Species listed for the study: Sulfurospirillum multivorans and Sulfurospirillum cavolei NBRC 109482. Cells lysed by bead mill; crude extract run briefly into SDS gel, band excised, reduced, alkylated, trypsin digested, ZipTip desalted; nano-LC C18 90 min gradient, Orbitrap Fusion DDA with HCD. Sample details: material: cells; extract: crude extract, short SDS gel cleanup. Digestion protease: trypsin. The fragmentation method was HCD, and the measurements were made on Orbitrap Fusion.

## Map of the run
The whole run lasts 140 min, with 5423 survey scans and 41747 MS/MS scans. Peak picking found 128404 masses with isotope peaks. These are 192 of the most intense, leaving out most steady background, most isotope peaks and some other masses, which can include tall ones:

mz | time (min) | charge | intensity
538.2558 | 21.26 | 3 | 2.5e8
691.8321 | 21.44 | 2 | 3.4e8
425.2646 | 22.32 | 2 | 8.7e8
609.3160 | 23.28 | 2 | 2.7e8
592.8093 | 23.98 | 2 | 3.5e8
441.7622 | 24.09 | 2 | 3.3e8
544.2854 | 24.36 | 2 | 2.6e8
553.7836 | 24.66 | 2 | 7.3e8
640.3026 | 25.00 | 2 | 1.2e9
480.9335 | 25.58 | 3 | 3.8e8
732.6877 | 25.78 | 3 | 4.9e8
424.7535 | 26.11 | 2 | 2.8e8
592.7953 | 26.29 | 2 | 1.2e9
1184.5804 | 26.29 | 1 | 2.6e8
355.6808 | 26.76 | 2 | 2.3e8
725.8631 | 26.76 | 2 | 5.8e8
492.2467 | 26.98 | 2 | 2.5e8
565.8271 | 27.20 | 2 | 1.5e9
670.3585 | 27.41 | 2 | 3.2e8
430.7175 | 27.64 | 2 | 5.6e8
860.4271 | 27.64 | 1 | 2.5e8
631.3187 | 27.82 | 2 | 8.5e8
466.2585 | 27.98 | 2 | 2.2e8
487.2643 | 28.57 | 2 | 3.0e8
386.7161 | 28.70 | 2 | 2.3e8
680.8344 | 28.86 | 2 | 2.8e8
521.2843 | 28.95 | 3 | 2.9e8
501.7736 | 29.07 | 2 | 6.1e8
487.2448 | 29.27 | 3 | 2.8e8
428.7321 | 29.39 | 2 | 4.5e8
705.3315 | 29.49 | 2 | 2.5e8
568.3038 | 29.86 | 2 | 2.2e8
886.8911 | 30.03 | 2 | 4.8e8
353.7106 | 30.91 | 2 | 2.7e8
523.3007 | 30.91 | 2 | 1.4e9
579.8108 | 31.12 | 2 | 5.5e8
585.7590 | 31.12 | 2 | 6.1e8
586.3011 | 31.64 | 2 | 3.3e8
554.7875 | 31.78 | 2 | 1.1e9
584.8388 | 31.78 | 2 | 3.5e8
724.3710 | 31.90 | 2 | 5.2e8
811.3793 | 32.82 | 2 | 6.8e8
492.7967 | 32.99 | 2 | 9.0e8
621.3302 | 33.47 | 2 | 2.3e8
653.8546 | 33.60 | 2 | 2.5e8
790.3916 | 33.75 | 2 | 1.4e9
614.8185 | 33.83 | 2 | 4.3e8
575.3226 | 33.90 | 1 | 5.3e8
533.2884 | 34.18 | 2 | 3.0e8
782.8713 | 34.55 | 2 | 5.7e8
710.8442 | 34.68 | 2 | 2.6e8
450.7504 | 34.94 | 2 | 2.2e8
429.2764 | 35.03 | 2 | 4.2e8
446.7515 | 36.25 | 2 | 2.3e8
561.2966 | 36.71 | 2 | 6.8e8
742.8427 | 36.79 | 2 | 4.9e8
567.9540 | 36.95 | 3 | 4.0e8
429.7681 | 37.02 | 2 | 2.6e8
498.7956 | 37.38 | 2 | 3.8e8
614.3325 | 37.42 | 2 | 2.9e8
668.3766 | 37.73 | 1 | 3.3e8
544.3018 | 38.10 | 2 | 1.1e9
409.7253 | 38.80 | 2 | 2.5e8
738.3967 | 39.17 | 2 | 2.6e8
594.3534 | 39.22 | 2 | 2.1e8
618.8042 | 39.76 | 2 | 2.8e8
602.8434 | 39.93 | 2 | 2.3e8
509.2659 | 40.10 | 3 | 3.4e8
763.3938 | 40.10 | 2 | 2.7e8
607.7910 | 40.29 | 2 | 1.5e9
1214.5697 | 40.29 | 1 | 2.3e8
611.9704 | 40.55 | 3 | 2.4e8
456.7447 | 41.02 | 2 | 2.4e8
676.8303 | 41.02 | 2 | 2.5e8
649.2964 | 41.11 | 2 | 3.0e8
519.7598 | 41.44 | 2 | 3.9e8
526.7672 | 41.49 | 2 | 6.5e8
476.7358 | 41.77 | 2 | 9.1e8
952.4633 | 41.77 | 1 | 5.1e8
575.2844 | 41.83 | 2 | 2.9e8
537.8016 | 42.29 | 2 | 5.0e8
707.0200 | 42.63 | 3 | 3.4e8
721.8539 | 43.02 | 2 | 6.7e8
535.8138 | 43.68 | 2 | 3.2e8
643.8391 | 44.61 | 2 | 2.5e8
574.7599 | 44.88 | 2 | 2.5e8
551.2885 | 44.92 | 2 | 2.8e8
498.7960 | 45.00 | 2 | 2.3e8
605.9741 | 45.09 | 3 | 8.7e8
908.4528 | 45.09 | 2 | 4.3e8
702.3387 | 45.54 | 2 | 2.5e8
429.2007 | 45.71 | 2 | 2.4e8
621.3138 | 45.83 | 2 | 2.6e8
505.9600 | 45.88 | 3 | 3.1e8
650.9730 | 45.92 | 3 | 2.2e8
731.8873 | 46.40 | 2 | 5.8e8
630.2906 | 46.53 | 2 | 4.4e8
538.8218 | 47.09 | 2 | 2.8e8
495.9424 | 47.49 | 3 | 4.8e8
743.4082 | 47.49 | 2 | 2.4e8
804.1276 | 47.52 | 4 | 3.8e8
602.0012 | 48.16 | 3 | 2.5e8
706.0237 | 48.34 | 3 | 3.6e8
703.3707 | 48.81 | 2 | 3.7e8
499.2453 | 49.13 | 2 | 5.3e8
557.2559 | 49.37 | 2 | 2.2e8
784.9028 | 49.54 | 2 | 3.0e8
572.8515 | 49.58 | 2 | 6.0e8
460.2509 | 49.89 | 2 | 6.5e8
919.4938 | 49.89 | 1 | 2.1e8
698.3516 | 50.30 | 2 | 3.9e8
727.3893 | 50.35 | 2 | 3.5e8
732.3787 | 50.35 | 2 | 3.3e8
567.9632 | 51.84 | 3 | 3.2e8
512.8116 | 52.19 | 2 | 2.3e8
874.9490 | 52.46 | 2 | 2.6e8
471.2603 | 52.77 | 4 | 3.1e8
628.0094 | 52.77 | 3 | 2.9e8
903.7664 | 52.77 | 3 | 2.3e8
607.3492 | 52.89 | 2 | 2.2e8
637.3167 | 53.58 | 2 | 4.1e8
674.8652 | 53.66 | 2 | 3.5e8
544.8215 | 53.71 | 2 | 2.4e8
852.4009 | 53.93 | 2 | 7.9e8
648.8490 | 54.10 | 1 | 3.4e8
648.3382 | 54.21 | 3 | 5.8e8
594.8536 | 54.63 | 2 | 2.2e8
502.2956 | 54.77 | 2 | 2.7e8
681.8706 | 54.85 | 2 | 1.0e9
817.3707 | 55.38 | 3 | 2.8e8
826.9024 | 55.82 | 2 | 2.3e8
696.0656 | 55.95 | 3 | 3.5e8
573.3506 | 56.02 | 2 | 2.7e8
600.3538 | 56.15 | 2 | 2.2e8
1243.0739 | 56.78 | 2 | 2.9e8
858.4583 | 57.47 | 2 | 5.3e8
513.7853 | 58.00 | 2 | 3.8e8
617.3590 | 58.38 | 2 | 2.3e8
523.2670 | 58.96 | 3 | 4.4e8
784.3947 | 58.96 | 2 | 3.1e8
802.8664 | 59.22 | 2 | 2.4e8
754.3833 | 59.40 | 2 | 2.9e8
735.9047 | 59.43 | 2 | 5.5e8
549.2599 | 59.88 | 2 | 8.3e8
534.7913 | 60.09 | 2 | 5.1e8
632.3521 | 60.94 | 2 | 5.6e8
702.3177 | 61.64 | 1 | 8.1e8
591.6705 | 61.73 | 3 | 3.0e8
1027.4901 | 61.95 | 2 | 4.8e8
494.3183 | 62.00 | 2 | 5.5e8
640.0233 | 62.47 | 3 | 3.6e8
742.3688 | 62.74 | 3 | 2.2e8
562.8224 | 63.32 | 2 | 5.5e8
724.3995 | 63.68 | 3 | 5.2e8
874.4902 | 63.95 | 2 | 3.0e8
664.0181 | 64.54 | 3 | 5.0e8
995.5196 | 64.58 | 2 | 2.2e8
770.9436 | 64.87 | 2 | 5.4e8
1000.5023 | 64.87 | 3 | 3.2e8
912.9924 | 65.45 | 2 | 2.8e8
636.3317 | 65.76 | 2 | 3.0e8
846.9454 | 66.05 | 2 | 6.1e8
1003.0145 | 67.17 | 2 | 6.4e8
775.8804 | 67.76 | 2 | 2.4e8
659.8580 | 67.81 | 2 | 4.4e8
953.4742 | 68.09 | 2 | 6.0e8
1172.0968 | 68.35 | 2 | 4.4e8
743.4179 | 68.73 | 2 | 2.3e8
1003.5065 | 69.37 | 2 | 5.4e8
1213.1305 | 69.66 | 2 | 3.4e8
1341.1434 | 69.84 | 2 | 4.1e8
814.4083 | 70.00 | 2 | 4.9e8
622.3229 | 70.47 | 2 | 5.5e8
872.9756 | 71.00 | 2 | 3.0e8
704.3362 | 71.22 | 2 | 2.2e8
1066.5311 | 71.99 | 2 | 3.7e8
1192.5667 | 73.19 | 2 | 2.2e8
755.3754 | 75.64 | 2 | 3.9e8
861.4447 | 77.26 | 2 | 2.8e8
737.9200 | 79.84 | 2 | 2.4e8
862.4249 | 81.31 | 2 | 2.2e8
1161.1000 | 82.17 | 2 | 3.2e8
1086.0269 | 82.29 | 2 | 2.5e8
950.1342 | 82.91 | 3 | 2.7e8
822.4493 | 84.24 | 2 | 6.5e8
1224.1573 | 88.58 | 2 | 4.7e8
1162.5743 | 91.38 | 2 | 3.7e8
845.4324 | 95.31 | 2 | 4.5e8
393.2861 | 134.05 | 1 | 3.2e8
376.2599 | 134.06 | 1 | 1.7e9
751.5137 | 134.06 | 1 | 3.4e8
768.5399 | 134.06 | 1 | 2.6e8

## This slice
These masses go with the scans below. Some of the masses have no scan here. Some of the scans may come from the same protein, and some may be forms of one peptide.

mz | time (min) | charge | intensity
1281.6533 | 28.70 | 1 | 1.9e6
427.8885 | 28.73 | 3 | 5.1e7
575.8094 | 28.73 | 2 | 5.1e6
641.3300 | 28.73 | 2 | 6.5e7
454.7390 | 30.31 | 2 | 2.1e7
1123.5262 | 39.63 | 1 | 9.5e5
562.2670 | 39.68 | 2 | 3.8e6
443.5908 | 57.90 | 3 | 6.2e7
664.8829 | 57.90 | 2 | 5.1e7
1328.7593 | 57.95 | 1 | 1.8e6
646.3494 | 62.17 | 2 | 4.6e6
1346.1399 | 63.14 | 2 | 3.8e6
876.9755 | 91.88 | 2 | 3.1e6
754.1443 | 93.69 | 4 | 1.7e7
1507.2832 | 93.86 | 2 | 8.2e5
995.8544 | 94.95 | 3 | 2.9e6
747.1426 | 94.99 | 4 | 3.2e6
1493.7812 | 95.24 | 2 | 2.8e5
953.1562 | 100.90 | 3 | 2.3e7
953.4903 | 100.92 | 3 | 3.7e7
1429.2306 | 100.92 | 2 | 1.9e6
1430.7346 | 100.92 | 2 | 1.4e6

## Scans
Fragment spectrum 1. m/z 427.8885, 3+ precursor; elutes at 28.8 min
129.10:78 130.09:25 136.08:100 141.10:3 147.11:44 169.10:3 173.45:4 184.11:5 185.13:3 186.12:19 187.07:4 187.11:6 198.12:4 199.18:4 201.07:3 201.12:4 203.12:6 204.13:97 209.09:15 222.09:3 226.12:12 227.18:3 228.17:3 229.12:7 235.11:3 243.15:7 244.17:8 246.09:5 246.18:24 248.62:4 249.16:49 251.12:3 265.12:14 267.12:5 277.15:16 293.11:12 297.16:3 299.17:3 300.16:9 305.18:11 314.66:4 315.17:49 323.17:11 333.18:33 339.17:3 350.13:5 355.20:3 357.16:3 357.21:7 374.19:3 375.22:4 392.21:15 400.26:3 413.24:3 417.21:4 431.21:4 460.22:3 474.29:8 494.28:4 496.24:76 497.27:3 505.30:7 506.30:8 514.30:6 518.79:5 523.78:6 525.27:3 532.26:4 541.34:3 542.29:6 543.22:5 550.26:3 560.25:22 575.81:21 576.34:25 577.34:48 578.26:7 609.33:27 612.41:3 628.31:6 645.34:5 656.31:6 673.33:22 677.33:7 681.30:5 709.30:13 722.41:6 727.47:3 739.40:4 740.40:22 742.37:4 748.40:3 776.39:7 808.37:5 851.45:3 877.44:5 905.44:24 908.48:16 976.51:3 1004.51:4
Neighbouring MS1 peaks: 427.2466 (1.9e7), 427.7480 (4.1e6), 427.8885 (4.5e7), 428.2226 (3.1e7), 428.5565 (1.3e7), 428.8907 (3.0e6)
Interpreted peaks: y1 +K (147.11), y2 +G (204.13), y3 +E (333.18), y4 +Y (496.24), y4(2+) (248.62), y5 +L (609.33), y6 +L (722.41), y7 +E (851.45), y8 +G (908.48), y9(2+) +K (518.79), y10(2+) +N (575.81), b2 +MN (246.09), b3 +K (374.19), b4 +G (431.21), b5 +E (560.25), b6 +L (673.33), y1-18 (129.10), y1-17 (130.09), y2-18 (186.12), y2-17 (187.11), y3-18 (315.17), b3-17 (357.16), b5-17 (543.22), b6-17 (656.31), a5 (532.26), a6 (645.34), internal-GE (187.07), internal-LL-28 (199.18), internal-LL (227.18), internal-NK (243.15), internal-LY-28 (249.16), internal-YE-28 (265.12), internal-LY (277.15), internal-YE (293.11), internal-GEL (300.16), internal-YEG (350.13), internal-GELL (413.24), imm Y (136.08)
Shortlist:
1. MNKGELLYEGK [very high]
Source protein: Phosphoribosylaminoimidazole-succinocarboxamide synthase (purC, A0AA86AMZ5)

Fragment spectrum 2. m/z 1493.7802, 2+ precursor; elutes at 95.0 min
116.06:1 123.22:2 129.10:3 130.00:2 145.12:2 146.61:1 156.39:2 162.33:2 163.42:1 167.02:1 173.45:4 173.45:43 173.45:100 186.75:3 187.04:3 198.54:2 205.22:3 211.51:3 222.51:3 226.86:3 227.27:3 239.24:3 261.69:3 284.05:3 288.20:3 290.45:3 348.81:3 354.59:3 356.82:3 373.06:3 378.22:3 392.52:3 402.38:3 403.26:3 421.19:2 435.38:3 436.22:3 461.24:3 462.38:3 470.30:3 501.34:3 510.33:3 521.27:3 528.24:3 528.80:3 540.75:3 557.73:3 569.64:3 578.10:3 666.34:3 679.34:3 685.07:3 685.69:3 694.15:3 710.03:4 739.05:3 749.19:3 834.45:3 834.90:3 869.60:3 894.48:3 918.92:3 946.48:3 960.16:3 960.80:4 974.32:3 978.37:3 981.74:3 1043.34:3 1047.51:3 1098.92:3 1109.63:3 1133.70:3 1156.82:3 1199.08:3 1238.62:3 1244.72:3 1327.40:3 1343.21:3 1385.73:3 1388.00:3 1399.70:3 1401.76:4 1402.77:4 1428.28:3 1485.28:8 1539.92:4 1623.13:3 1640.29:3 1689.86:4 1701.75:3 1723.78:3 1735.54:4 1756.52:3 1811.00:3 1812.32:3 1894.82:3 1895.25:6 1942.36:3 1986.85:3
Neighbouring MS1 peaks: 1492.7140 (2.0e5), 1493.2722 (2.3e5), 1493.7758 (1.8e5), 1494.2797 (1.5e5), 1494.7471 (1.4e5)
Interpreted peaks: y4 (461.24), y6 +AF (679.34), b12 (1401.76), y1-18 (129.10), b12+i (1402.77)
Shortlist:
1. KLFLTDDENLLVSVFKDDLTAFNAEK via the M+1 peak [low]
Source protein: Phosphoribosylaminoimidazole-succinocarboxamide synthase (purC, A0AA86AMZ5), if the peptide is right

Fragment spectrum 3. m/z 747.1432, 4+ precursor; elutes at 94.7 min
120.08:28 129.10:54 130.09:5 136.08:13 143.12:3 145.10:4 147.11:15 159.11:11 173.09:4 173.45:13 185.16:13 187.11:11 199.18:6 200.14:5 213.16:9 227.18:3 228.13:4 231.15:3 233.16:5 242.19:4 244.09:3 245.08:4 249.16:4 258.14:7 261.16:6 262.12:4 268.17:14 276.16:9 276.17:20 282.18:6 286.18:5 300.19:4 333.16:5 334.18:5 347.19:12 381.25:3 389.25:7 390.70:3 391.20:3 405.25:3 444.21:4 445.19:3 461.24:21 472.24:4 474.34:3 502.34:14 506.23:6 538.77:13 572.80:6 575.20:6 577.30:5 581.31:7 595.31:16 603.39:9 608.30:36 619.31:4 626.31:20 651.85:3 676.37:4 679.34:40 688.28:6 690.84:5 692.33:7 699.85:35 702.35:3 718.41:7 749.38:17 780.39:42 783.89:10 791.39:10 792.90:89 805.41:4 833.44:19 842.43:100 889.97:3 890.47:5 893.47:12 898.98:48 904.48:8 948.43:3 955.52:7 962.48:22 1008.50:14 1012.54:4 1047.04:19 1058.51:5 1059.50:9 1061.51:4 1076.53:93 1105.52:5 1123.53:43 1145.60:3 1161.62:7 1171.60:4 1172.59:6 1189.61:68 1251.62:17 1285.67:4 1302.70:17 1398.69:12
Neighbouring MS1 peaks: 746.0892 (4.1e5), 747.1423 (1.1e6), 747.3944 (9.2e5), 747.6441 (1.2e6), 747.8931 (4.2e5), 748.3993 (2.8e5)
Interpreted peaks: y1 +K (147.11), y2 +E (276.16), y3 +A (347.19), y4 +N (461.24), y5 +F (608.30), y6 +A (679.34), y7 +T (780.39), y7(2+) (390.70), y8 +L (893.47), y9 +D (1008.50), y10 +D (1123.53), y11 +K (1251.62), y11(2+) (626.31), y12 +F (1398.69), y12(2+) (699.85), y13(2+) +V (749.38), y14(2+) +S (792.90), y15(2+) +V (842.43), y16(2+) +L (898.98), y17(2+) +L (955.52), y18(2+) +N (1012.54), b2 +KL (242.19), b3 +F (389.25), b4 +L (502.34), b5 +T (603.39), b6 +D (718.41), b7 +D (833.44), b8 +E (962.48), b9 +N (1076.53), b9(2+) (538.77), b10 +L (1189.61), b10(2+) (595.31), b11 +L (1302.70), b11(2+) (651.85), b18(2+) (1047.04), y1-18 (129.10), y1-17 (130.09), y2-18 (258.14), y4-17 (444.21), y10-18 (1105.52), y12-18(2+) (690.84), y14-18(2+) (783.89), y16-18(2+) (889.97), y16-17(2+) (890.47), b9-18 (1058.51), b9-17 (1059.50), b10-18 (1171.60), b10-17 (1172.59), b11-17 (1285.67), b20-17(2+) (1145.60), a4 (474.34), a10 (1161.62), internal-TA-28 (145.10), internal-VS-28 (159.11), internal-TA (173.09), internal-LV-28 (185.16), internal-VS (187.11), internal-LL-28 (199.18), internal-NL-28 (200.14), internal-LV (213.16), internal-LL (227.18), internal-NL (228.13), internal-LF-28 (233.16), internal-EN (244.09), internal-DE (245.08), internal-LF (261.16), internal-FN (262.12), internal-VSV-18 (268.17), internal-FK (276.17), internal-LVS-18 (282.18), internal-VSV (286.18), internal-LVS (300.19), internal-AFN (333.16), internal-SVF (334.18), internal-FKD (391.20), internal-LTDD (445.19), internal-KDDL (472.24), internal-FKDD (506.23), imm F (120.08)
Shortlist:
1. KLFLTDDENLLVSVFKDDLTAFNAEK [very high]
Source protein: Phosphoribosylaminoimidazole-succinocarboxamide synthase (purC, A0AA86AMZ5)

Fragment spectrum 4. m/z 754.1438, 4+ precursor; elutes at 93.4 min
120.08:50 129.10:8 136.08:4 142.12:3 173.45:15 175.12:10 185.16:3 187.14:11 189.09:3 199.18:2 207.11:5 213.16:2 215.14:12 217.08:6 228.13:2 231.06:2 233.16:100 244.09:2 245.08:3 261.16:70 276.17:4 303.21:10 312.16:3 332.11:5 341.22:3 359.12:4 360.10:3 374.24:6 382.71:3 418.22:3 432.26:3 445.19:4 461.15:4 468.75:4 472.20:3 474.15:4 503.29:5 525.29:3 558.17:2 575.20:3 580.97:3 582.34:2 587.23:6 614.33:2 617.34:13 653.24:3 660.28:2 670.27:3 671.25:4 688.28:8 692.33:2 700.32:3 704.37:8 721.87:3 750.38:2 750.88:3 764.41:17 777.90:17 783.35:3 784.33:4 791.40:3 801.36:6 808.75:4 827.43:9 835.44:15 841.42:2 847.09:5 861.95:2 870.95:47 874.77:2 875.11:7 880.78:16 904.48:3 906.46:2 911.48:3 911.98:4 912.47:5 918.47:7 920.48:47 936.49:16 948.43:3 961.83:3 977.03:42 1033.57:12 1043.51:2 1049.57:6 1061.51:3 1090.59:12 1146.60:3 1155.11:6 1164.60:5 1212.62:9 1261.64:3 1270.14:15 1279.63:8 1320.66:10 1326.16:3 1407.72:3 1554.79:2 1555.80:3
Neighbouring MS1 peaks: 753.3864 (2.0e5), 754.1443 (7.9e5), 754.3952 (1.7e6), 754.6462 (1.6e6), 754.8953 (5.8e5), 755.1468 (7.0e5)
Interpreted peaks: y1 +R (175.12), y2 +K (303.21), y3 +E (432.26), y4 +A (503.29), y5 +N (617.34), y6 +F (764.41), y6(2+) (382.71), y7 +A (835.44), y7(2+) (418.22), y8 +T (936.49), y8(2+) (468.75), y9 +L (1049.57), y9(2+) (525.29), y10 +D (1164.60), y11 +D (1279.63), y12 +K (1407.72), y12(2+) (704.37), y13 +F (1554.79), y13(2+) (777.90), y14(2+) +V (827.43), y15(2+) +S (870.95), y15(3+) (580.97), y16(2+) +V (920.48), y17(2+) +L (977.03), y18(2+) +L (1033.57), y19(2+) +N (1090.59), y20(2+) +E (1155.11), y21(2+) +D (1212.62), y21(3+) (808.75), y22(2+) +D (1270.14), y22(3+) (847.09), y23(2+) +T (1320.66), y23(3+) (880.78), y24(3+) +L (918.47), b2 +LF (261.16), b3 +L (374.24), b8 (948.43), b9 +L (1061.51), y15-18(2+) (861.95), y16-18(2+) (911.48), y16-17(2+) (911.98), b9-18 (1043.51), a2 (233.16), internal-LV-28 (185.16), internal-LT-28 (187.14), internal-TD-28 (189.09), internal-LV (213.16), internal-LT (215.14), internal-TD (217.08), internal-NL (228.13), internal-DD (231.06), internal-EN (244.09), internal-DE (245.08), internal-FK (276.17), internal-TDD (332.11), internal-NLL (341.22), internal-DEN (359.12), internal-DDE (360.10), internal-LTDD (445.19), internal-TDDE (461.15), internal-DENL (472.20), internal-DDEN (474.15), imm F (120.08), y13+i (1555.80)
Shortlist:
1. LFLTDDENLLVSVFKDDLTAFNAEKR [very high]
Source protein: Phosphoribosylaminoimidazole-succinocarboxamide synthase (purC, A0AA86AMZ5)

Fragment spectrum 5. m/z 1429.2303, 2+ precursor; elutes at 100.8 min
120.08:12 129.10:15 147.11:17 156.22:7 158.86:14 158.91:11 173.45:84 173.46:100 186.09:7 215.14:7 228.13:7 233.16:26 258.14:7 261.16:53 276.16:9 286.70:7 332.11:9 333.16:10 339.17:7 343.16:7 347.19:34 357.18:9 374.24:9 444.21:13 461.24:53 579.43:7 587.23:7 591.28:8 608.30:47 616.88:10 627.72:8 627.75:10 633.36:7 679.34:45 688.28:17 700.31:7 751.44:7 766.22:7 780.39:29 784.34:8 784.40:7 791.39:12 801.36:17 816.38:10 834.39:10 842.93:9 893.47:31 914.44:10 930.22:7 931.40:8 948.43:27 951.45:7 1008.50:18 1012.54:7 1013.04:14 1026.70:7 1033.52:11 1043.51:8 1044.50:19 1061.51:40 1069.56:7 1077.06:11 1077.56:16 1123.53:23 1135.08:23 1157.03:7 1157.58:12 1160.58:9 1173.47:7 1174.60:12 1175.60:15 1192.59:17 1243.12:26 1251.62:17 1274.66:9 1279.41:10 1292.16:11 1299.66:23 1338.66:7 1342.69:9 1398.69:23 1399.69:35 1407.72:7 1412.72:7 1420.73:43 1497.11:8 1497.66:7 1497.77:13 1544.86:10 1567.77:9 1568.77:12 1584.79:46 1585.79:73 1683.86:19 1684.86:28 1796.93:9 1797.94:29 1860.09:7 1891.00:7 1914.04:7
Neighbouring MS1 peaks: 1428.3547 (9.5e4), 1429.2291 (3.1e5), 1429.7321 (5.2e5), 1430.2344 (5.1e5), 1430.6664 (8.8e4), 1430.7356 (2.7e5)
Against scan 3, the neutral mass is about 128.10 Da lighter. Recurring here: scan 3's y6, y7, y8, y9, y10, y11, y12 and y18(2+). Shifted by that mass: that scan's b3 to 261.16 (b2 here), b4 to 374.24 (b3 here), b8 to 834.39 (b7 here), b9 to 948.43 (b8 here), b10 to 1061.51 (b9 here).
Interpreted peaks: y1 +K (147.11), y2 +E (276.16), y3 +A (347.19), y4 +N (461.24), y5 +F (608.30), y6 +A (679.34), y7 +T (780.39), y8 +L (893.47), y9 +D (1008.50), y10 +D (1123.53), y11 +K (1251.62), y12 +F (1398.69), y13 +V (1497.77), y14 +S (1584.79), y15 +V (1683.86), y16 +L (1796.93), y18(2+) +NL (1012.54), y19(2+) +E (1077.06), b2 +LF (261.16), b3 +L (374.24), b7 (834.39), b8 +N (948.43), b9 +L (1061.51), b10 +L (1174.60), y1-18 (129.10), y2-18 (258.14), y4-17 (444.21), y5-17 (591.28), y14-17 (1567.77), b7-18 (816.38), b8-17 (931.40), b9-18 (1043.51), b10-17 (1157.58), b12-18 (1342.69), a2 (233.16), a9 (1033.52), prec-17(2+) (1420.73), internal-NA (186.09), internal-LT (215.14), internal-NL (228.13), internal-TDD (332.11), internal-AFN (333.16), internal-ENL-18 (339.17), internal-ENL (357.18), imm F (120.08), y18(2+)+i (1013.04), y19(2+)+i (1077.56), b10+i (1175.60), y12+i (1399.69), y14-17+i (1568.77), y14+i (1585.79), y15+i (1684.86)
Shortlist:
1. LFLTDDENLLVSVFKDDLTAFNAEK [very high]
Source protein: Phosphoribosylaminoimidazole-succinocarboxamide synthase (purC, A0AA86AMZ5)

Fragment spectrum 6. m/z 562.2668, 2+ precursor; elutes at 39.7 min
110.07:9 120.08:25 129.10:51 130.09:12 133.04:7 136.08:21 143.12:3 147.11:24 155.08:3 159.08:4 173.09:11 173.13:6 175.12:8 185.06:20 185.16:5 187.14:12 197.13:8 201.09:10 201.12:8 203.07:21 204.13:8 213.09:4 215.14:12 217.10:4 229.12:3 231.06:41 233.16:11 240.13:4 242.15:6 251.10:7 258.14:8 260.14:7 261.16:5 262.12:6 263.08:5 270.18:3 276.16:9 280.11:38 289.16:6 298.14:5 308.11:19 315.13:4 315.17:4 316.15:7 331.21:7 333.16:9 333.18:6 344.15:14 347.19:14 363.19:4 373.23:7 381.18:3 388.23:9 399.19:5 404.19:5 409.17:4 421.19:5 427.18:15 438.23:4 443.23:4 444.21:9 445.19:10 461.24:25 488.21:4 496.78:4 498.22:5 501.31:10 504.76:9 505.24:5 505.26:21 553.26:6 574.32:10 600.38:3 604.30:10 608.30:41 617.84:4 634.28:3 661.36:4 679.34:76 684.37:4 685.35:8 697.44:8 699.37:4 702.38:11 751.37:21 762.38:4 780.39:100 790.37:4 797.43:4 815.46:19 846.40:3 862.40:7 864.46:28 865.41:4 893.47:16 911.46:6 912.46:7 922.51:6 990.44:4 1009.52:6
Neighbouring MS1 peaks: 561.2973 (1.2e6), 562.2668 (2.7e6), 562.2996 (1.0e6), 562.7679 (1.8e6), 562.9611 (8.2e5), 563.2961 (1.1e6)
Relative to scan 5, this peptide measures about 1733.93 Da lighter. Shared peaks include that scan's y1, y2, y3, y4, y5, y6, y7 and y8.
Interpreted peaks: y1 +K (147.11), y2 +E (276.16), y3 +A (347.19), y4 +N (461.24), y5 +F (608.30), y6 +A (679.34), y7 +T (780.39), y8 +L (893.47), y9(2+) +D (504.76), b2 +DD (231.06), b3 +L (344.15), b4 +T (445.19), y1-18 (129.10), y1-17 (130.09), y2-18 (258.14), y4-18 (443.23), y4-17 (444.21), y7-18 (762.38), y8-18(2+) (438.23), b4-18 (427.18), b5-18 (498.22), a2 (203.07), a3 (316.15), prec-18(2+) (553.26), internal-TA-18 (155.08), internal-TA (173.09), internal-LT-28 (187.14), internal-LT-18 (197.13), internal-AE (201.09), internal-DL-28 (201.12), internal-LT (215.14), internal-DL (229.12), internal-FN (262.12), internal-NAE (315.13), internal-AFN (333.16), internal-AFNA (404.19), imm F (120.08)
Shortlist:
1. DDLTAFNAEK [very high]
Source protein: Phosphoribosylaminoimidazole-succinocarboxamide synthase (purC, A0AA86AMZ5)
Likely also present: C[+57.0215]FIQIQEGK, charge 2, m/z 561.78; its peaks: y2 (204.13), b2 (308.11), y3 (333.18), b3 (421.19), y5 (574.32), y6 (702.38), y7 (815.46)

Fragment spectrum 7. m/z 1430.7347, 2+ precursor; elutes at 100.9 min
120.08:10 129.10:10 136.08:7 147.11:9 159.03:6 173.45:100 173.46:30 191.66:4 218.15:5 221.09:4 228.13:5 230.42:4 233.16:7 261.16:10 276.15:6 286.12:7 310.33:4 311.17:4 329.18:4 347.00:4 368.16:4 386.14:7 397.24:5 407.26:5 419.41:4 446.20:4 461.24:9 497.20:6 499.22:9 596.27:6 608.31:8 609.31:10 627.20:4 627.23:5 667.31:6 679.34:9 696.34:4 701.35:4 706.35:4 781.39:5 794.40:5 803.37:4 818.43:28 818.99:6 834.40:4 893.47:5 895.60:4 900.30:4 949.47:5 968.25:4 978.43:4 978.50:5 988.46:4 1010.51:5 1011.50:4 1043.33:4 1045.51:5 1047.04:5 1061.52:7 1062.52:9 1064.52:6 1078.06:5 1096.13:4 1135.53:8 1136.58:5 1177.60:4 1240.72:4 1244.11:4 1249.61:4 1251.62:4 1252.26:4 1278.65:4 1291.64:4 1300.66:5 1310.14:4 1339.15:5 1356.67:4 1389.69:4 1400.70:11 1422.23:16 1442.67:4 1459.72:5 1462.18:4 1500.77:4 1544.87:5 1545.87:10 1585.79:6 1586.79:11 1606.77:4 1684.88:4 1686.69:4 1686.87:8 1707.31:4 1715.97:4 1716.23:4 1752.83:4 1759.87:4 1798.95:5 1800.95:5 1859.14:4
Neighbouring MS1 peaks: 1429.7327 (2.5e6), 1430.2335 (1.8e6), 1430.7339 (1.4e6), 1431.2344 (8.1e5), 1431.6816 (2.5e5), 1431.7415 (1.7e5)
Interpreted peaks: y1 +K (147.11), y2 +E (276.15), y4 +NA (461.24), y5 +F (608.31), y6 +A (679.34), y8 +LT (893.47), y11 +KDD (1251.62), b2 +LF (261.16), b7 (834.40), b9 +NL (1061.52), b23(2+) (1291.64), y1-18 (129.10), y3-18 (329.18), a2 (233.16), imm F (120.08), y5+i (609.31), b9+i (1062.52)
Shortlist:
1. LFLTDDENLLVSVFKDDLTAFNAEK via the M+3 peak [high]
Source protein: Phosphoribosylaminoimidazole-succinocarboxamide synthase (purC, A0AA86AMZ5)

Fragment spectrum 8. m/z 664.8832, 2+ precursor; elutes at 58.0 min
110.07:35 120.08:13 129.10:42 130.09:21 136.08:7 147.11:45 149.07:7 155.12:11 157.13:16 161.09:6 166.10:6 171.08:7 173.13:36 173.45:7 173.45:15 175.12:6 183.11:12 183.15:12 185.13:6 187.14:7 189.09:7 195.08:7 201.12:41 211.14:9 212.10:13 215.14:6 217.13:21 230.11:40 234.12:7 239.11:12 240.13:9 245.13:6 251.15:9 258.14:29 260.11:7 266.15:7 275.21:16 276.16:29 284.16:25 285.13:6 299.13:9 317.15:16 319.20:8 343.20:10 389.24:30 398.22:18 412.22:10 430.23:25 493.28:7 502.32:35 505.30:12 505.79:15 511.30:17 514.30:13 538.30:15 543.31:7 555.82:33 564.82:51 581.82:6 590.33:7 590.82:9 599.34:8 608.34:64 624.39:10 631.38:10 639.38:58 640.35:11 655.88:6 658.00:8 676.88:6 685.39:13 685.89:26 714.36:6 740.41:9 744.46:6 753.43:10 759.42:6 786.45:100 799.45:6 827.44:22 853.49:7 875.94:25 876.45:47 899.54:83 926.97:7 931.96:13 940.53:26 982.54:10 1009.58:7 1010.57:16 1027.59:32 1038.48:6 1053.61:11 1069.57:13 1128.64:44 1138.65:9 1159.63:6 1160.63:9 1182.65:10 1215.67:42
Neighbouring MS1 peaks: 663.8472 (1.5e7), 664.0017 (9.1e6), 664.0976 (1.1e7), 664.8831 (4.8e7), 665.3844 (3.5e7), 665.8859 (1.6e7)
Interpreted peaks: y1 +K (147.11), y2 +E (276.16), y3 +L (389.24), y4 +L (502.32), y5 +H (639.38), y6 +F (786.45), y7 +L (899.54), y8 +Q (1027.59), y8(2+) (514.30), y9 +T (1128.64), y9(2+) (564.82), y10 +S (1215.67), y10(2+) (608.34), b2 +IS (201.12), b4 +TQ (430.23), b5 +L (543.31), b7 +FH (827.44), b8 +L (940.53), b9 +L (1053.61), b10 +E (1182.65), y1-18 (129.10), y1-17 (130.09), y2-18 (258.14), y8-18 (1009.58), y8-17 (1010.57), y8-18(2+) (505.30), y8-17(2+) (505.79), y9-18(2+) (555.82), y10-18(2+) (599.34), b2-18 (183.11), b3-18 (284.16), b4-18 (412.22), a2 (173.13), a7 (799.45), prec-18(2+) (655.88), internal-ST-28 (161.09), internal-ST-18 (171.08), internal-ST (189.09), internal-TQ-18 (212.10), internal-TQ (230.11), internal-HL (251.15), internal-FH (285.13), internal-STQ-18 (299.13), internal-STQ (317.15), internal-TQL (343.20), internal-LFH (398.22), internal-HLLE (493.28), internal-LFHL (511.30), imm H (110.07), imm F (120.08)
Shortlist:
1. ISTQLFHLLEK [very high]
Source protein: Phosphoribosylaminoimidazole-succinocarboxamide synthase (purC, A0AA86AMZ5)
Likely also present: AIVHAGM[+15.9949]GNGNPFPLTQDALADAVKK, charge 4, m/z 663.60; its peaks: b2 (185.13), y2 (275.21), y6 (631.38), y7 (744.46), b11 (1038.48), y11 (1159.63)

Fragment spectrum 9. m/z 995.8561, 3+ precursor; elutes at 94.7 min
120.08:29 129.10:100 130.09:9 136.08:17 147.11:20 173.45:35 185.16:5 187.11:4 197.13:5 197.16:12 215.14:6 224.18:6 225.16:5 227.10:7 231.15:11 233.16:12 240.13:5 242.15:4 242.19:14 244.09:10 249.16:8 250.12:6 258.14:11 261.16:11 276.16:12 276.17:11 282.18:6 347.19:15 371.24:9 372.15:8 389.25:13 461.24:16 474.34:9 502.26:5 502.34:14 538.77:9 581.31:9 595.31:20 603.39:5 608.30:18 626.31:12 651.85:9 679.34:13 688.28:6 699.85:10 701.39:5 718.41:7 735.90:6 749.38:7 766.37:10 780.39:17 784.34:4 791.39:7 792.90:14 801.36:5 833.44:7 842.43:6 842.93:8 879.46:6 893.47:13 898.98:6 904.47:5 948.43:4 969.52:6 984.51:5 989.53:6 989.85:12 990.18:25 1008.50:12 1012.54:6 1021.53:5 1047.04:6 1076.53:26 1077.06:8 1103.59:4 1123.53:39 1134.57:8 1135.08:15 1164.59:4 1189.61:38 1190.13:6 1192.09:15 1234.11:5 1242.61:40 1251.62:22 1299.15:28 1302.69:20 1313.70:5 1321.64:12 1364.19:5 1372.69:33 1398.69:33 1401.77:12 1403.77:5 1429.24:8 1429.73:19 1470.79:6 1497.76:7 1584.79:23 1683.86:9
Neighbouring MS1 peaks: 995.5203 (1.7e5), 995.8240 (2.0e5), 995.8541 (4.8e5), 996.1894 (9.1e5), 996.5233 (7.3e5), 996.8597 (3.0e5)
The same neutral mass as scan 3, at another charge and at about the same time. Recurring here: scan 3's y11(2+), y12, y12(2+), y13(2+), y14(2+), y15(2+), y16(2+) and y18(2+).
Interpreted peaks: y1 +K (147.11), y2 +E (276.16), y3 +A (347.19), y4 +N (461.24), y5 +F (608.30), y6 +A (679.34), y7 +T (780.39), y8 +L (893.47), y9 +D (1008.50), y10 +D (1123.53), y11 +K (1251.62), y11(2+) (626.31), y12 +F (1398.69), y12(2+) (699.85), y13 +V (1497.76), y13(2+) (749.38), y14 +S (1584.79), y14(2+) (792.90), y15 +V (1683.86), y15(2+) (842.43), y16(2+) +L (898.98), y18(2+) +NL (1012.54), y19(2+) +E (1077.06), y20(2+) +D (1134.57), y21(2+) +D (1192.09), y22(2+) +T (1242.61), y23(2+) +L (1299.15), y24(2+) +F (1372.69), y25(2+) +L (1429.24), b2 +KL (242.19), b3 +F (389.25), b4 +L (502.34), b5 +T (603.39), b6 +D (718.41), b7 +D (833.44), b9 +EN (1076.53), b9(2+) (538.77), b10 +L (1189.61), b10(2+) (595.31), b11 +L (1302.69), b11(2+) (651.85), b12 +V (1401.77), b12(2+) (701.39), b17(2+) (989.53), b18(2+) +D (1047.04), b19(2+) +L (1103.59), y1-18 (129.10), y1-17 (130.09), y2-18 (258.14), y22-17(2+) (1234.11), y24-17(2+) (1364.19), b2-18 (224.18), b2-17 (225.16), b3-18 (371.24), b13-18 (1470.79), b13-18(2+) (735.90), a4 (474.34), prec-18(3+) (989.85), prec-17(3+) (990.18), internal-VS (187.11), internal-LT-18 (197.13), internal-LT (215.14), internal-LF-28 (233.16), internal-EN (244.09), internal-LF (261.16), internal-FK (276.17), imm F (120.08), y15(2+)+i (842.93), y20(2+)+i (1135.08), y25(2+)+i (1429.73)
Shortlist:
1. KLFLTDDENLLVSVFKDDLTAFNAEK [very high]
Source protein: Phosphoribosylaminoimidazole-succinocarboxamide synthase (purC, A0AA86AMZ5)

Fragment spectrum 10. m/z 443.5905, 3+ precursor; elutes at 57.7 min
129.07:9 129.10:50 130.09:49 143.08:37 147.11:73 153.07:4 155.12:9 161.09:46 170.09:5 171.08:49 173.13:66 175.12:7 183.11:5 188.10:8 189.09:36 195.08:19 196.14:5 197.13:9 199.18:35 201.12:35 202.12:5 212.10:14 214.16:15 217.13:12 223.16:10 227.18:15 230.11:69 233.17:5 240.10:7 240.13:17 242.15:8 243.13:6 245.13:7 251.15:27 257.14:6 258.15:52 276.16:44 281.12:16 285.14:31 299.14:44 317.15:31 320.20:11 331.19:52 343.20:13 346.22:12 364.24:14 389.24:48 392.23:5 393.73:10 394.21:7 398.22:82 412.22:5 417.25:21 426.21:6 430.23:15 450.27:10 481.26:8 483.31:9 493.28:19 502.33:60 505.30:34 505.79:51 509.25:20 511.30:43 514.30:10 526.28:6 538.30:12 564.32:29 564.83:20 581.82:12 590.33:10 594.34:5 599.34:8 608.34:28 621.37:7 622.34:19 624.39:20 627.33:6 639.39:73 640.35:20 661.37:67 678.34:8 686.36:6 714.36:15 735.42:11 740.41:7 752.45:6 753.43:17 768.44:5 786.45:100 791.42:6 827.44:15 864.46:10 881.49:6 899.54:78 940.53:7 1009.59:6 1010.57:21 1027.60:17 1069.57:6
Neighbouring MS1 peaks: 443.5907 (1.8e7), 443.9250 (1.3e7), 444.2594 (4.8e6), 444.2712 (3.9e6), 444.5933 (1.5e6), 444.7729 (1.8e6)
The same neutral mass as scan 8, at another charge and at about the same time. Shared peaks include scan 8's y4, y5, y6, y7, y8, y8(2+), y9(2+) and y10(2+).
Interpreted peaks: y1 +K (147.11), y2 +E (276.16), y3 +L (389.24), y4 +L (502.33), y5 +H (639.39), y5(2+) (320.20), y6 +F (786.45), y6(2+) (393.73), y7 +L (899.54), y7(2+) (450.27), y8 +Q (1027.60), y8(2+) (514.30), y9(2+) +T (564.83), y10(2+) +S (608.34), b2 +IS (201.12), b4 +TQ (430.23), b7 +LFH (827.44), b8 +L (940.53), y1-18 (129.10), y1-17 (130.09), y2-18 (258.15), y5-18 (621.37), y6-18 (768.44), y8-18 (1009.59), y8-17 (1010.57), y8-18(2+) (505.30), y8-17(2+) (505.79), y10-18(2+) (599.34), b2-18 (183.11), b4-18 (412.22), a2 (173.13), internal-ST-28 (161.09), internal-ST-18 (171.08), internal-ST (189.09), internal-LL-28 (199.18), internal-TQ-28 (202.12), internal-TQ-18 (212.10), internal-QL-28 (214.16), internal-HL-28 (223.16), internal-LL (227.18), internal-TQ (230.11), internal-QL (242.15), internal-LE (243.13), internal-HL (251.15), internal-FH-28 (257.14), internal-FH (285.14), internal-STQ-18 (299.14), internal-STQ (317.15), internal-TQL (343.20), internal-HLL (364.24), internal-LFH (398.22), internal-HLLE (493.28), internal-LFHL (511.30), internal-QLFH (526.28)
Shortlist:
1. ISTQLFHLLEK [very high]
Source protein: Phosphoribosylaminoimidazole-succinocarboxamide synthase (purC, A0AA86AMZ5)

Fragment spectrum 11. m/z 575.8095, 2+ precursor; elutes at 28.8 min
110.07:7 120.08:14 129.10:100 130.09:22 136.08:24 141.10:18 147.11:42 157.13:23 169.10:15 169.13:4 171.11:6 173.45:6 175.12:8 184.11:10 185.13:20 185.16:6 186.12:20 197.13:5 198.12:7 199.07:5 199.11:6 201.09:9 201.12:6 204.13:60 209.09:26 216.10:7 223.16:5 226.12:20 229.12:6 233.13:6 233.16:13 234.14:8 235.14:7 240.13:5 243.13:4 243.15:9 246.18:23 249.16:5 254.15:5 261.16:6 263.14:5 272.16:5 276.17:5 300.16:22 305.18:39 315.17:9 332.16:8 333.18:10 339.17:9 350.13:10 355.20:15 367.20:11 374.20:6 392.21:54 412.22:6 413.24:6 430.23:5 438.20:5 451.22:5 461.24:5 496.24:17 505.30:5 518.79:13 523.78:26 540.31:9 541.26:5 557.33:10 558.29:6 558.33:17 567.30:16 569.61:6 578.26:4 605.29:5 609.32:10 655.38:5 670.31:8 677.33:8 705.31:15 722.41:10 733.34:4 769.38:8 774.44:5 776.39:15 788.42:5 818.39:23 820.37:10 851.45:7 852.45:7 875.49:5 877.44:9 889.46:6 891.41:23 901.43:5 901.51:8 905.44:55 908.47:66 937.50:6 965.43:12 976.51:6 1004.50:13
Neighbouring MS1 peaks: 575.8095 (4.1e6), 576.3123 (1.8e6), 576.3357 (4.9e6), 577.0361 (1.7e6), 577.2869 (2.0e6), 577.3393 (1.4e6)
Compared with scan 1, the neutral mass is about 131.04 Da lighter. The peaks in common include scan 1's y2, y3, y4, y5, y6, y7, y8 and y9(2+). Shifted by that mass: scan 1's b3 to 243.15 (b2 here).
Interpreted peaks: y1 +K (147.11), y2 +G (204.13), y3 +E (333.18), y4 +Y (496.24), y5 +L (609.32), y6 +L (722.41), y7 +E (851.45), y8 +G (908.47), y9(2+) +K (518.79), b2 +NK (243.15), b6 (655.38), b9 +YEG (1004.50), y1-18 (129.10), y1-17 (130.09), y2-18 (186.12), y3-18 (315.17), b2-17 (226.12), b5-17(2+) (263.14), a9 (976.51), prec-17(2+) (567.30), internal-GEL (300.16), internal-YEG (350.13), internal-GELL (413.24), imm Y (136.08), y7+i (852.45)
Shortlist:
1. NKGELLYEGK [very high]
Source protein: Phosphoribosylaminoimidazole-succinocarboxamide synthase (purC, A0AA86AMZ5)
Likely also present: FLASQMNNAR, charge 2, m/z 576.29; its peaks: y1 (175.12), b2 (261.16), y5 (605.29), y6 (733.34), y7 (820.37), y8 (891.41)

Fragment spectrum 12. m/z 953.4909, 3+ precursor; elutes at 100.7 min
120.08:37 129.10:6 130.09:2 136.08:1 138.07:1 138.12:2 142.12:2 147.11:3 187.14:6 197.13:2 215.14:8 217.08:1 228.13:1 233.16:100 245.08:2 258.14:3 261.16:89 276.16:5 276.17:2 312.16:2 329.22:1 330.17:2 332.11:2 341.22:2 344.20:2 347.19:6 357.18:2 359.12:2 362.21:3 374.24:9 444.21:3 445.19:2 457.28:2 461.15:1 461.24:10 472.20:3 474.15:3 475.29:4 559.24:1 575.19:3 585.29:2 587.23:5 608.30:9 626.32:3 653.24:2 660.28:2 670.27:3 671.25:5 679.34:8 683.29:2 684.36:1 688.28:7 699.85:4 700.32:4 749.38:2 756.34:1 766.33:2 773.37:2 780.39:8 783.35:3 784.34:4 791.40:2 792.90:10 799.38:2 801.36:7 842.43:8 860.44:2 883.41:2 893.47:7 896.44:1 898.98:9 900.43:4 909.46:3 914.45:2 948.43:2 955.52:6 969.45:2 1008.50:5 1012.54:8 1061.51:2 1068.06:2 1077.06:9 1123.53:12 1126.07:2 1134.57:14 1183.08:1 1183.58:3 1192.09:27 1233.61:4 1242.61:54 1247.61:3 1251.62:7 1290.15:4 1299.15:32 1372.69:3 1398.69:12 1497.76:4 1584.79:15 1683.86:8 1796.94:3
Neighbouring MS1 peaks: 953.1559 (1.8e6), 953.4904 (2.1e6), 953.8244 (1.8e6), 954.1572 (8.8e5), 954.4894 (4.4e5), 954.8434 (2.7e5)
Interpreted peaks: y1 +K (147.11), y2 +E (276.16), y3 +A (347.19), y4 +N (461.24), y5 +F (608.30), y6 +A (679.34), y7 +T (780.39), y8 +L (893.47), y9 +D (1008.50), y10 +D (1123.53), y11 +K (1251.62), y11(2+) (626.32), y12 +F (1398.69), y12(2+) (699.85), y13 +V (1497.76), y13(2+) (749.38), y14 +S (1584.79), y14(2+) (792.90), y15 +V (1683.86), y15(2+) (842.43), y16 +L (1796.94), y16(2+) (898.98), y17(2+) +L (955.52), y18(2+) +N (1012.54), y19(2+) +E (1077.06), y20(2+) +D (1134.57), y21(2+) +D (1192.09), y22(2+) +T (1242.61), y23(2+) +L (1299.15), y24(2+) +F (1372.69), b2 +LF (261.16), b3 +L (374.24), b4 +T (475.29), b8 (948.43), b9 +L (1061.51), y1-18 (129.10), y1-17 (130.09), y2-18 (258.14), y3-17 (330.17), y4-17 (444.21), y11-18 (1233.61), y19-18(2+) (1068.06), y20-17(2+) (1126.07), y21-18(2+) (1183.08), y21-17(2+) (1183.58), y23-18(2+) (1290.15), b4-18 (457.28), a2 (233.16), internal-LT-28 (187.14), internal-LT-18 (197.13), internal-LT (215.14), internal-TD (217.08), internal-NL (228.13), internal-DE (245.08), internal-FK (276.17), internal-TDD (332.11), internal-NLL (341.22), internal-FLT-18 (344.20), internal-ENL (357.18), internal-DEN (359.12), internal-FLT (362.21), internal-LTDD (445.19), internal-TDDE (461.15), internal-DENL (472.20), internal-DDEN (474.15), imm F (120.08)
Shortlist:
1. LFLTDDENLLVSVFKDDLTAFNAEK via the M+1 peak [very high]
Source protein: Phosphoribosylaminoimidazole-succinocarboxamide synthase (purC, A0AA86AMZ5)

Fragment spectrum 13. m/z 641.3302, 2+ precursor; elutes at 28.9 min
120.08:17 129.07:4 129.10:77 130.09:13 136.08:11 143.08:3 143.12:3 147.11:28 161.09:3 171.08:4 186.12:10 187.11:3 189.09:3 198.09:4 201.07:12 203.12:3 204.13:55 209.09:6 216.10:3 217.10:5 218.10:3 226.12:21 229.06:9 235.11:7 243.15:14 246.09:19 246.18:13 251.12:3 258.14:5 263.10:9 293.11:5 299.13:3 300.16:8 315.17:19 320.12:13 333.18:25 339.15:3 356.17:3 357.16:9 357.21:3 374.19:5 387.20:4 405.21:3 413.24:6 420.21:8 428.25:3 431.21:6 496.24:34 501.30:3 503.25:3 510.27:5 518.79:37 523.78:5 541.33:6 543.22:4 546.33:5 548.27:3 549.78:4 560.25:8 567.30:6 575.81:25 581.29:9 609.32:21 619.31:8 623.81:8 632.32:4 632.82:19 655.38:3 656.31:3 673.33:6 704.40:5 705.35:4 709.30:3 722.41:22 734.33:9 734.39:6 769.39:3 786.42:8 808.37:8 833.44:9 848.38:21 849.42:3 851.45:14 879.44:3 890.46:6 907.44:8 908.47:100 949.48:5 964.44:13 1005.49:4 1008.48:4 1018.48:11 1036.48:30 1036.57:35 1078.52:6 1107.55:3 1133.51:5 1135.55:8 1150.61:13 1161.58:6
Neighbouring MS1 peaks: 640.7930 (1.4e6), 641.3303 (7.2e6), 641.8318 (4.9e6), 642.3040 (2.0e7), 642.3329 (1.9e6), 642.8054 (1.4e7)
Same neutral mass as scan 1, at another charge and at about the same time. Shared peaks include scan 1's y3, y4, y5, y6, y7, y8, y9(2+) and y10(2+).
Interpreted peaks: y1 +K (147.11), y2 +G (204.13), y3 +E (333.18), y4 +Y (496.24), y5 +L (609.32), y6 +L (722.41), y7 +E (851.45), y8 +G (908.47), y9 +K (1036.57), y9(2+) (518.79), y10 +N (1150.61), y10(2+) (575.81), b2 +MN (246.09), b3 +K (374.19), b4 +G (431.21), b5 +E (560.25), b6 +L (673.33), b7 +L (786.42), b8 +Y (949.48), b9 +E (1078.52), b10 +G (1135.55), y1-18 (129.10), y1-17 (130.09), y2-18 (186.12), y2-17 (187.11), y3-18 (315.17), y6-18 (704.40), y7-18 (833.44), y8-18 (890.46), y9-17(2+) (510.27), y10-17(2+) (567.30), b2-17 (229.06), b3-18 (356.17), b3-17 (357.16), b5-17 (543.22), b6-17 (656.31), b7-17 (769.39), a2 (218.10), a10 (1107.55), prec-18(2+) (632.32), prec-17(2+) (632.82), internal-NK (243.15), internal-YE (293.11), internal-GEL (300.16), internal-GELL (413.24), internal-KGEL (428.25), imm Y (136.08)
Shortlist:
1. MNKGELLYEGK [very high]
Source protein: Phosphoribosylaminoimidazole-succinocarboxamide synthase (purC, A0AA86AMZ5)

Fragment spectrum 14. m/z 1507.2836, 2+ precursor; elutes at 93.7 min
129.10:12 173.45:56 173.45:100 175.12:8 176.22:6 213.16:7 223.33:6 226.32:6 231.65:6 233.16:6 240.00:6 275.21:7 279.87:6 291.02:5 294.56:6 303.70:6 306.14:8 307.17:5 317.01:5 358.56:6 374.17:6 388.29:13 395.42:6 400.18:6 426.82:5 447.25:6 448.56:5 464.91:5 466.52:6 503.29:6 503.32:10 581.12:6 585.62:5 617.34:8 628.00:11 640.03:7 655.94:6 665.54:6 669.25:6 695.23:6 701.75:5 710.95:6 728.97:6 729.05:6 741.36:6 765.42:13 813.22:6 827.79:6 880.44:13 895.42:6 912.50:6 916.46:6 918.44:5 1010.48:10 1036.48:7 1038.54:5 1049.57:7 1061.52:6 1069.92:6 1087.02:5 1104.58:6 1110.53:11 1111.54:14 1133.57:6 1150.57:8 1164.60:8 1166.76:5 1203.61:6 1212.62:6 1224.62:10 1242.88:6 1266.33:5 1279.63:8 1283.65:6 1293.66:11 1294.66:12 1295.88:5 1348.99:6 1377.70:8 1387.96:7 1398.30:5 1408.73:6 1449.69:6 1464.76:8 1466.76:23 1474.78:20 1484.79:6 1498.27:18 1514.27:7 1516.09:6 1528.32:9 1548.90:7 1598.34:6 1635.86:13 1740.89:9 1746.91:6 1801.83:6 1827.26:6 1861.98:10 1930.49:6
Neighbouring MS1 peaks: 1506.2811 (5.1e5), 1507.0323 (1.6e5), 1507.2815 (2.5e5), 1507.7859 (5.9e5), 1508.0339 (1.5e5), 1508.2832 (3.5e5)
Same neutral mass as scan 4, in a different charge state and at about the same time. The peaks in common include scan 4's b9, y1, y4, y5, y9, y10, y11 and y21(2+).
Interpreted peaks: y1 +R (175.12), y4 +AEK (503.29), y5 +N (617.34), y9 (1049.57), y10 +D (1164.60), y11 +D (1279.63), y15 (1740.89), y21(2+) (1212.62), b9 (1061.52), y14-18 (1635.86), y21-18(2+) (1203.61), a2 (233.16), prec-18(2+) (1498.27)
Shortlist:
1. LFLTDDENLLVSVFKDDLTAFNAEKR [high]
Source protein: Phosphoribosylaminoimidazole-succinocarboxamide synthase (purC, A0AA86AMZ5)
Likely also present: LVVDGQM[+15.9949]YGGLVQGIGLALTEDFDDLKK, charge 2, m/z 1505.78; its peaks: b2 (213.16), y2 (275.21), y3 (388.29), y4 (503.32), y6 (765.42), y7 (880.44), b10 (1036.48), y9 (1110.53), y11 (1294.66), y13 (1464.76), y17 (1861.98)

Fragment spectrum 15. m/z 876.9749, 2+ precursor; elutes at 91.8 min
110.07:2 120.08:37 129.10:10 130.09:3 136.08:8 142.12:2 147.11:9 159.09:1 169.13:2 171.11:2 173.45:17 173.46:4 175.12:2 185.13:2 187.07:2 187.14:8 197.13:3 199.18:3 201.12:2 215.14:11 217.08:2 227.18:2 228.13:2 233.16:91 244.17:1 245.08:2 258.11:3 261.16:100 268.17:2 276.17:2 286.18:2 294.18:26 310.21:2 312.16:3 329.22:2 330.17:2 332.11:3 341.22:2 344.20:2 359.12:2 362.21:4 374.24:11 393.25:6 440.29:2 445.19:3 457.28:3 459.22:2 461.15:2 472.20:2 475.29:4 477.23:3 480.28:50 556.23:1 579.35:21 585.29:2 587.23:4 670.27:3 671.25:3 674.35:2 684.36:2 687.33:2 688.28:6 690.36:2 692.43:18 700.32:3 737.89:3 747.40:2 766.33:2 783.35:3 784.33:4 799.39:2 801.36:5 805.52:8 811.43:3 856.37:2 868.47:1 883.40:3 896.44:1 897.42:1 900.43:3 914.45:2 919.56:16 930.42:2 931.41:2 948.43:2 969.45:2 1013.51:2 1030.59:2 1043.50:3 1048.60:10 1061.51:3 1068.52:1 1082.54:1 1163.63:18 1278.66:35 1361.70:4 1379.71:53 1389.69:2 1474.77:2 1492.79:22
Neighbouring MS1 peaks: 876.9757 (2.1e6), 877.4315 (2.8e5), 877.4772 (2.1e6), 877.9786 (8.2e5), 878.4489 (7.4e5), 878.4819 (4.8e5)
Compared with scan 5, the neutral mass is about 1104.51 Da lighter. The peaks in common include scan 5's b2, b3, b8, b9 and y1. Moved by the same mass: scan 5's y12 to 294.18 (y2 here), y13 to 393.25 (y3 here), y14 to 480.28 (y4 here), y15 to 579.35 (y5 here), y16 to 692.43 (y6 here).
Interpreted peaks: y1 +K (147.11), y2 +F (294.18), y3 +V (393.25), y4 +S (480.28), y5 +V (579.35), y6 +L (692.43), y7 +L (805.52), y8 +N (919.56), y9 +E (1048.60), y10 +D (1163.63), y11 +D (1278.66), y12 +T (1379.71), y12(2+) (690.36), y13 +L (1492.79), b2 +LF (261.16), b3 +L (374.24), b4 +T (475.29), b8 (948.43), b9 +L (1061.51), y1-18 (129.10), y1-17 (130.09), y2-18 (276.17), y9-18 (1030.59), y12-18 (1361.70), y13-18 (1474.77), y13-18(2+) (737.89), y14-18(2+) (811.43), b4-18 (457.28), b6-18 (687.33), b8-18 (930.42), b8-17 (931.41), b9-18 (1043.50), a2 (233.16), prec-17(2+) (868.47), internal-LT-28 (187.14), internal-LT-18 (197.13), internal-LL-28 (199.18), internal-LT (215.14), internal-TD (217.08), internal-LL (227.18), internal-NL (228.13), internal-DE (245.08), internal-VSV-18 (268.17), internal-VSV (286.18), internal-LTD-18 (312.16), internal-LTD (330.17), internal-TDD (332.11), internal-NLL (341.22), internal-FLT-18 (344.20), internal-DEN (359.12), internal-FLT (362.21), internal-NLLV (440.29), internal-LTDD (445.19), internal-TDDE (461.15), internal-DENL (472.20), internal-FLTD (477.23), imm F (120.08)
Shortlist:
1. LFLTDDENLLVSVFK [very high]
Source protein: Phosphoribosylaminoimidazole-succinocarboxamide synthase (purC, A0AA86AMZ5)

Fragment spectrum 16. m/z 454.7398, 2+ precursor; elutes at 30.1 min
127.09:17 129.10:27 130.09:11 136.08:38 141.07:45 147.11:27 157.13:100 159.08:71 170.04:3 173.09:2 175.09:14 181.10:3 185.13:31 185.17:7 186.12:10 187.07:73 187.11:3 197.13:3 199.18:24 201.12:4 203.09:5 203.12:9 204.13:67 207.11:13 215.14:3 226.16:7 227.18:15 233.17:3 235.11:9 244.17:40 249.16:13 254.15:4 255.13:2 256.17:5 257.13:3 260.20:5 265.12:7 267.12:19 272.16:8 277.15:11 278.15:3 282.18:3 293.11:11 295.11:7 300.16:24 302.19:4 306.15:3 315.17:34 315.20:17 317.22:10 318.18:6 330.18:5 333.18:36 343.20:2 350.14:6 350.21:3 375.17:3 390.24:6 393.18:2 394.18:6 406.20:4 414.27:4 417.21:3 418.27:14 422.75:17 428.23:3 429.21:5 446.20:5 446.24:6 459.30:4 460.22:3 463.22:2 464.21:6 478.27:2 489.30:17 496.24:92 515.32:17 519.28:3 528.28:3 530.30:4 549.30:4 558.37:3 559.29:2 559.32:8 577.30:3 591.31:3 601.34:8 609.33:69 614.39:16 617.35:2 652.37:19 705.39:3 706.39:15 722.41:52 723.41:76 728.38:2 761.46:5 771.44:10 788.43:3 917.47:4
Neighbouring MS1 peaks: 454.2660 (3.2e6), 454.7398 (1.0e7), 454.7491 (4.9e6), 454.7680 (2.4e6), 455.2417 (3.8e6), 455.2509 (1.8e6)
Against scan 11, the neutral mass is about 242.14 Da lighter. Recurring here: that scan's y1, y2, y3, y4, y5 and y6.
Interpreted peaks: y1 +K (147.11), y2 +G (204.13), y3 +E (333.18), y4 +Y (496.24), y5 +L (609.33), y6 +L (722.41), b2 +GE (187.07), b3 +L (300.16), y1-18 (129.10), y1-17 (130.09), y2-18 (186.12), y2-17 (187.11), y3-18 (315.17), y5-18 (591.31), a2 (159.08), a3 (272.16), internal-LL-28 (199.18), internal-LL (227.18), internal-LY-28 (249.16), internal-YE-28 (265.12), internal-LY (277.15), internal-YE (293.11), internal-YEG (350.14), internal-LLY (390.24), internal-LYE (406.20), internal-LYEG (463.22), internal-ELLY (519.28), imm Y (136.08)
Shortlist:
1. GELLYEGK [very high]
Source protein: Phosphoribosylaminoimidazole-succinocarboxamide synthase (purC, A0AA86AMZ5)
Likely also present: AIAYATGIK, charge 2, m/z 454.27; its peaks: b2 (185.13), b3 (256.17), y2 (260.20), y3 (317.22), y4 (418.27), y5 (489.30), y6 (652.37), y7 (723.41)

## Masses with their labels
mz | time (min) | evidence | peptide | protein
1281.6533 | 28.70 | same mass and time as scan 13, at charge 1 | MNKGELLYEGK | purC
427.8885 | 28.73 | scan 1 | MNKGELLYEGK | purC
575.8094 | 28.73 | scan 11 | NKGELLYEGK | purC
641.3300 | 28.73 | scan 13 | MNKGELLYEGK | purC
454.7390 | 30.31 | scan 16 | GELLYEGK | purC
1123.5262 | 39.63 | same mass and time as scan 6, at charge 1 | DDLTAFNAEK | purC
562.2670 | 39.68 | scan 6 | DDLTAFNAEK | purC
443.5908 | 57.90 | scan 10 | ISTQLFHLLEK | purC
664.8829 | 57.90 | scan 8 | ISTQLFHLLEK | purC
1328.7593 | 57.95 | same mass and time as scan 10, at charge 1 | ISTQLFHLLEK | purC
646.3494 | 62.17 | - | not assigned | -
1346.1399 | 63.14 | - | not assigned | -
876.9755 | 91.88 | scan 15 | LFLTDDENLLVSVFK | purC
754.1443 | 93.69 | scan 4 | LFLTDDENLLVSVFKDDLTAFNAEKR | purC
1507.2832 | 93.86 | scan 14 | LFLTDDENLLVSVFKDDLTAFNAEKR | purC
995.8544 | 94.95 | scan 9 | KLFLTDDENLLVSVFKDDLTAFNAEK | purC
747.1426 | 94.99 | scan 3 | KLFLTDDENLLVSVFKDDLTAFNAEK | purC
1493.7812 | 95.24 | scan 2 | KLFLTDDENLLVSVFKDDLTAFNAEK via the M+1 peak (uncertain) | purC, if the peptide is right
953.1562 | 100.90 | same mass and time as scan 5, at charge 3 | LFLTDDENLLVSVFKDDLTAFNAEK | purC
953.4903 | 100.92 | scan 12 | LFLTDDENLLVSVFKDDLTAFNAEK via the M+1 peak | purC
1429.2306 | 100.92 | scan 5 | LFLTDDENLLVSVFKDDLTAFNAEK | purC
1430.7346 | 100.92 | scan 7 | LFLTDDENLLVSVFKDDLTAFNAEK via the M+3 peak | purC

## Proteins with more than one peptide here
- Scans 1, 3, 4, 5, 6, 7, 8, 9, 10, 11, 12, 13, 14, 15 and 16: 9 peptides of Phosphoribosylaminoimidazole-succinocarboxamide synthase (purC, A0AA86AMZ5). These scans cover residues 1-11, 14-40 and 53-63 of its 237 residues. Scan 2 may belong here too.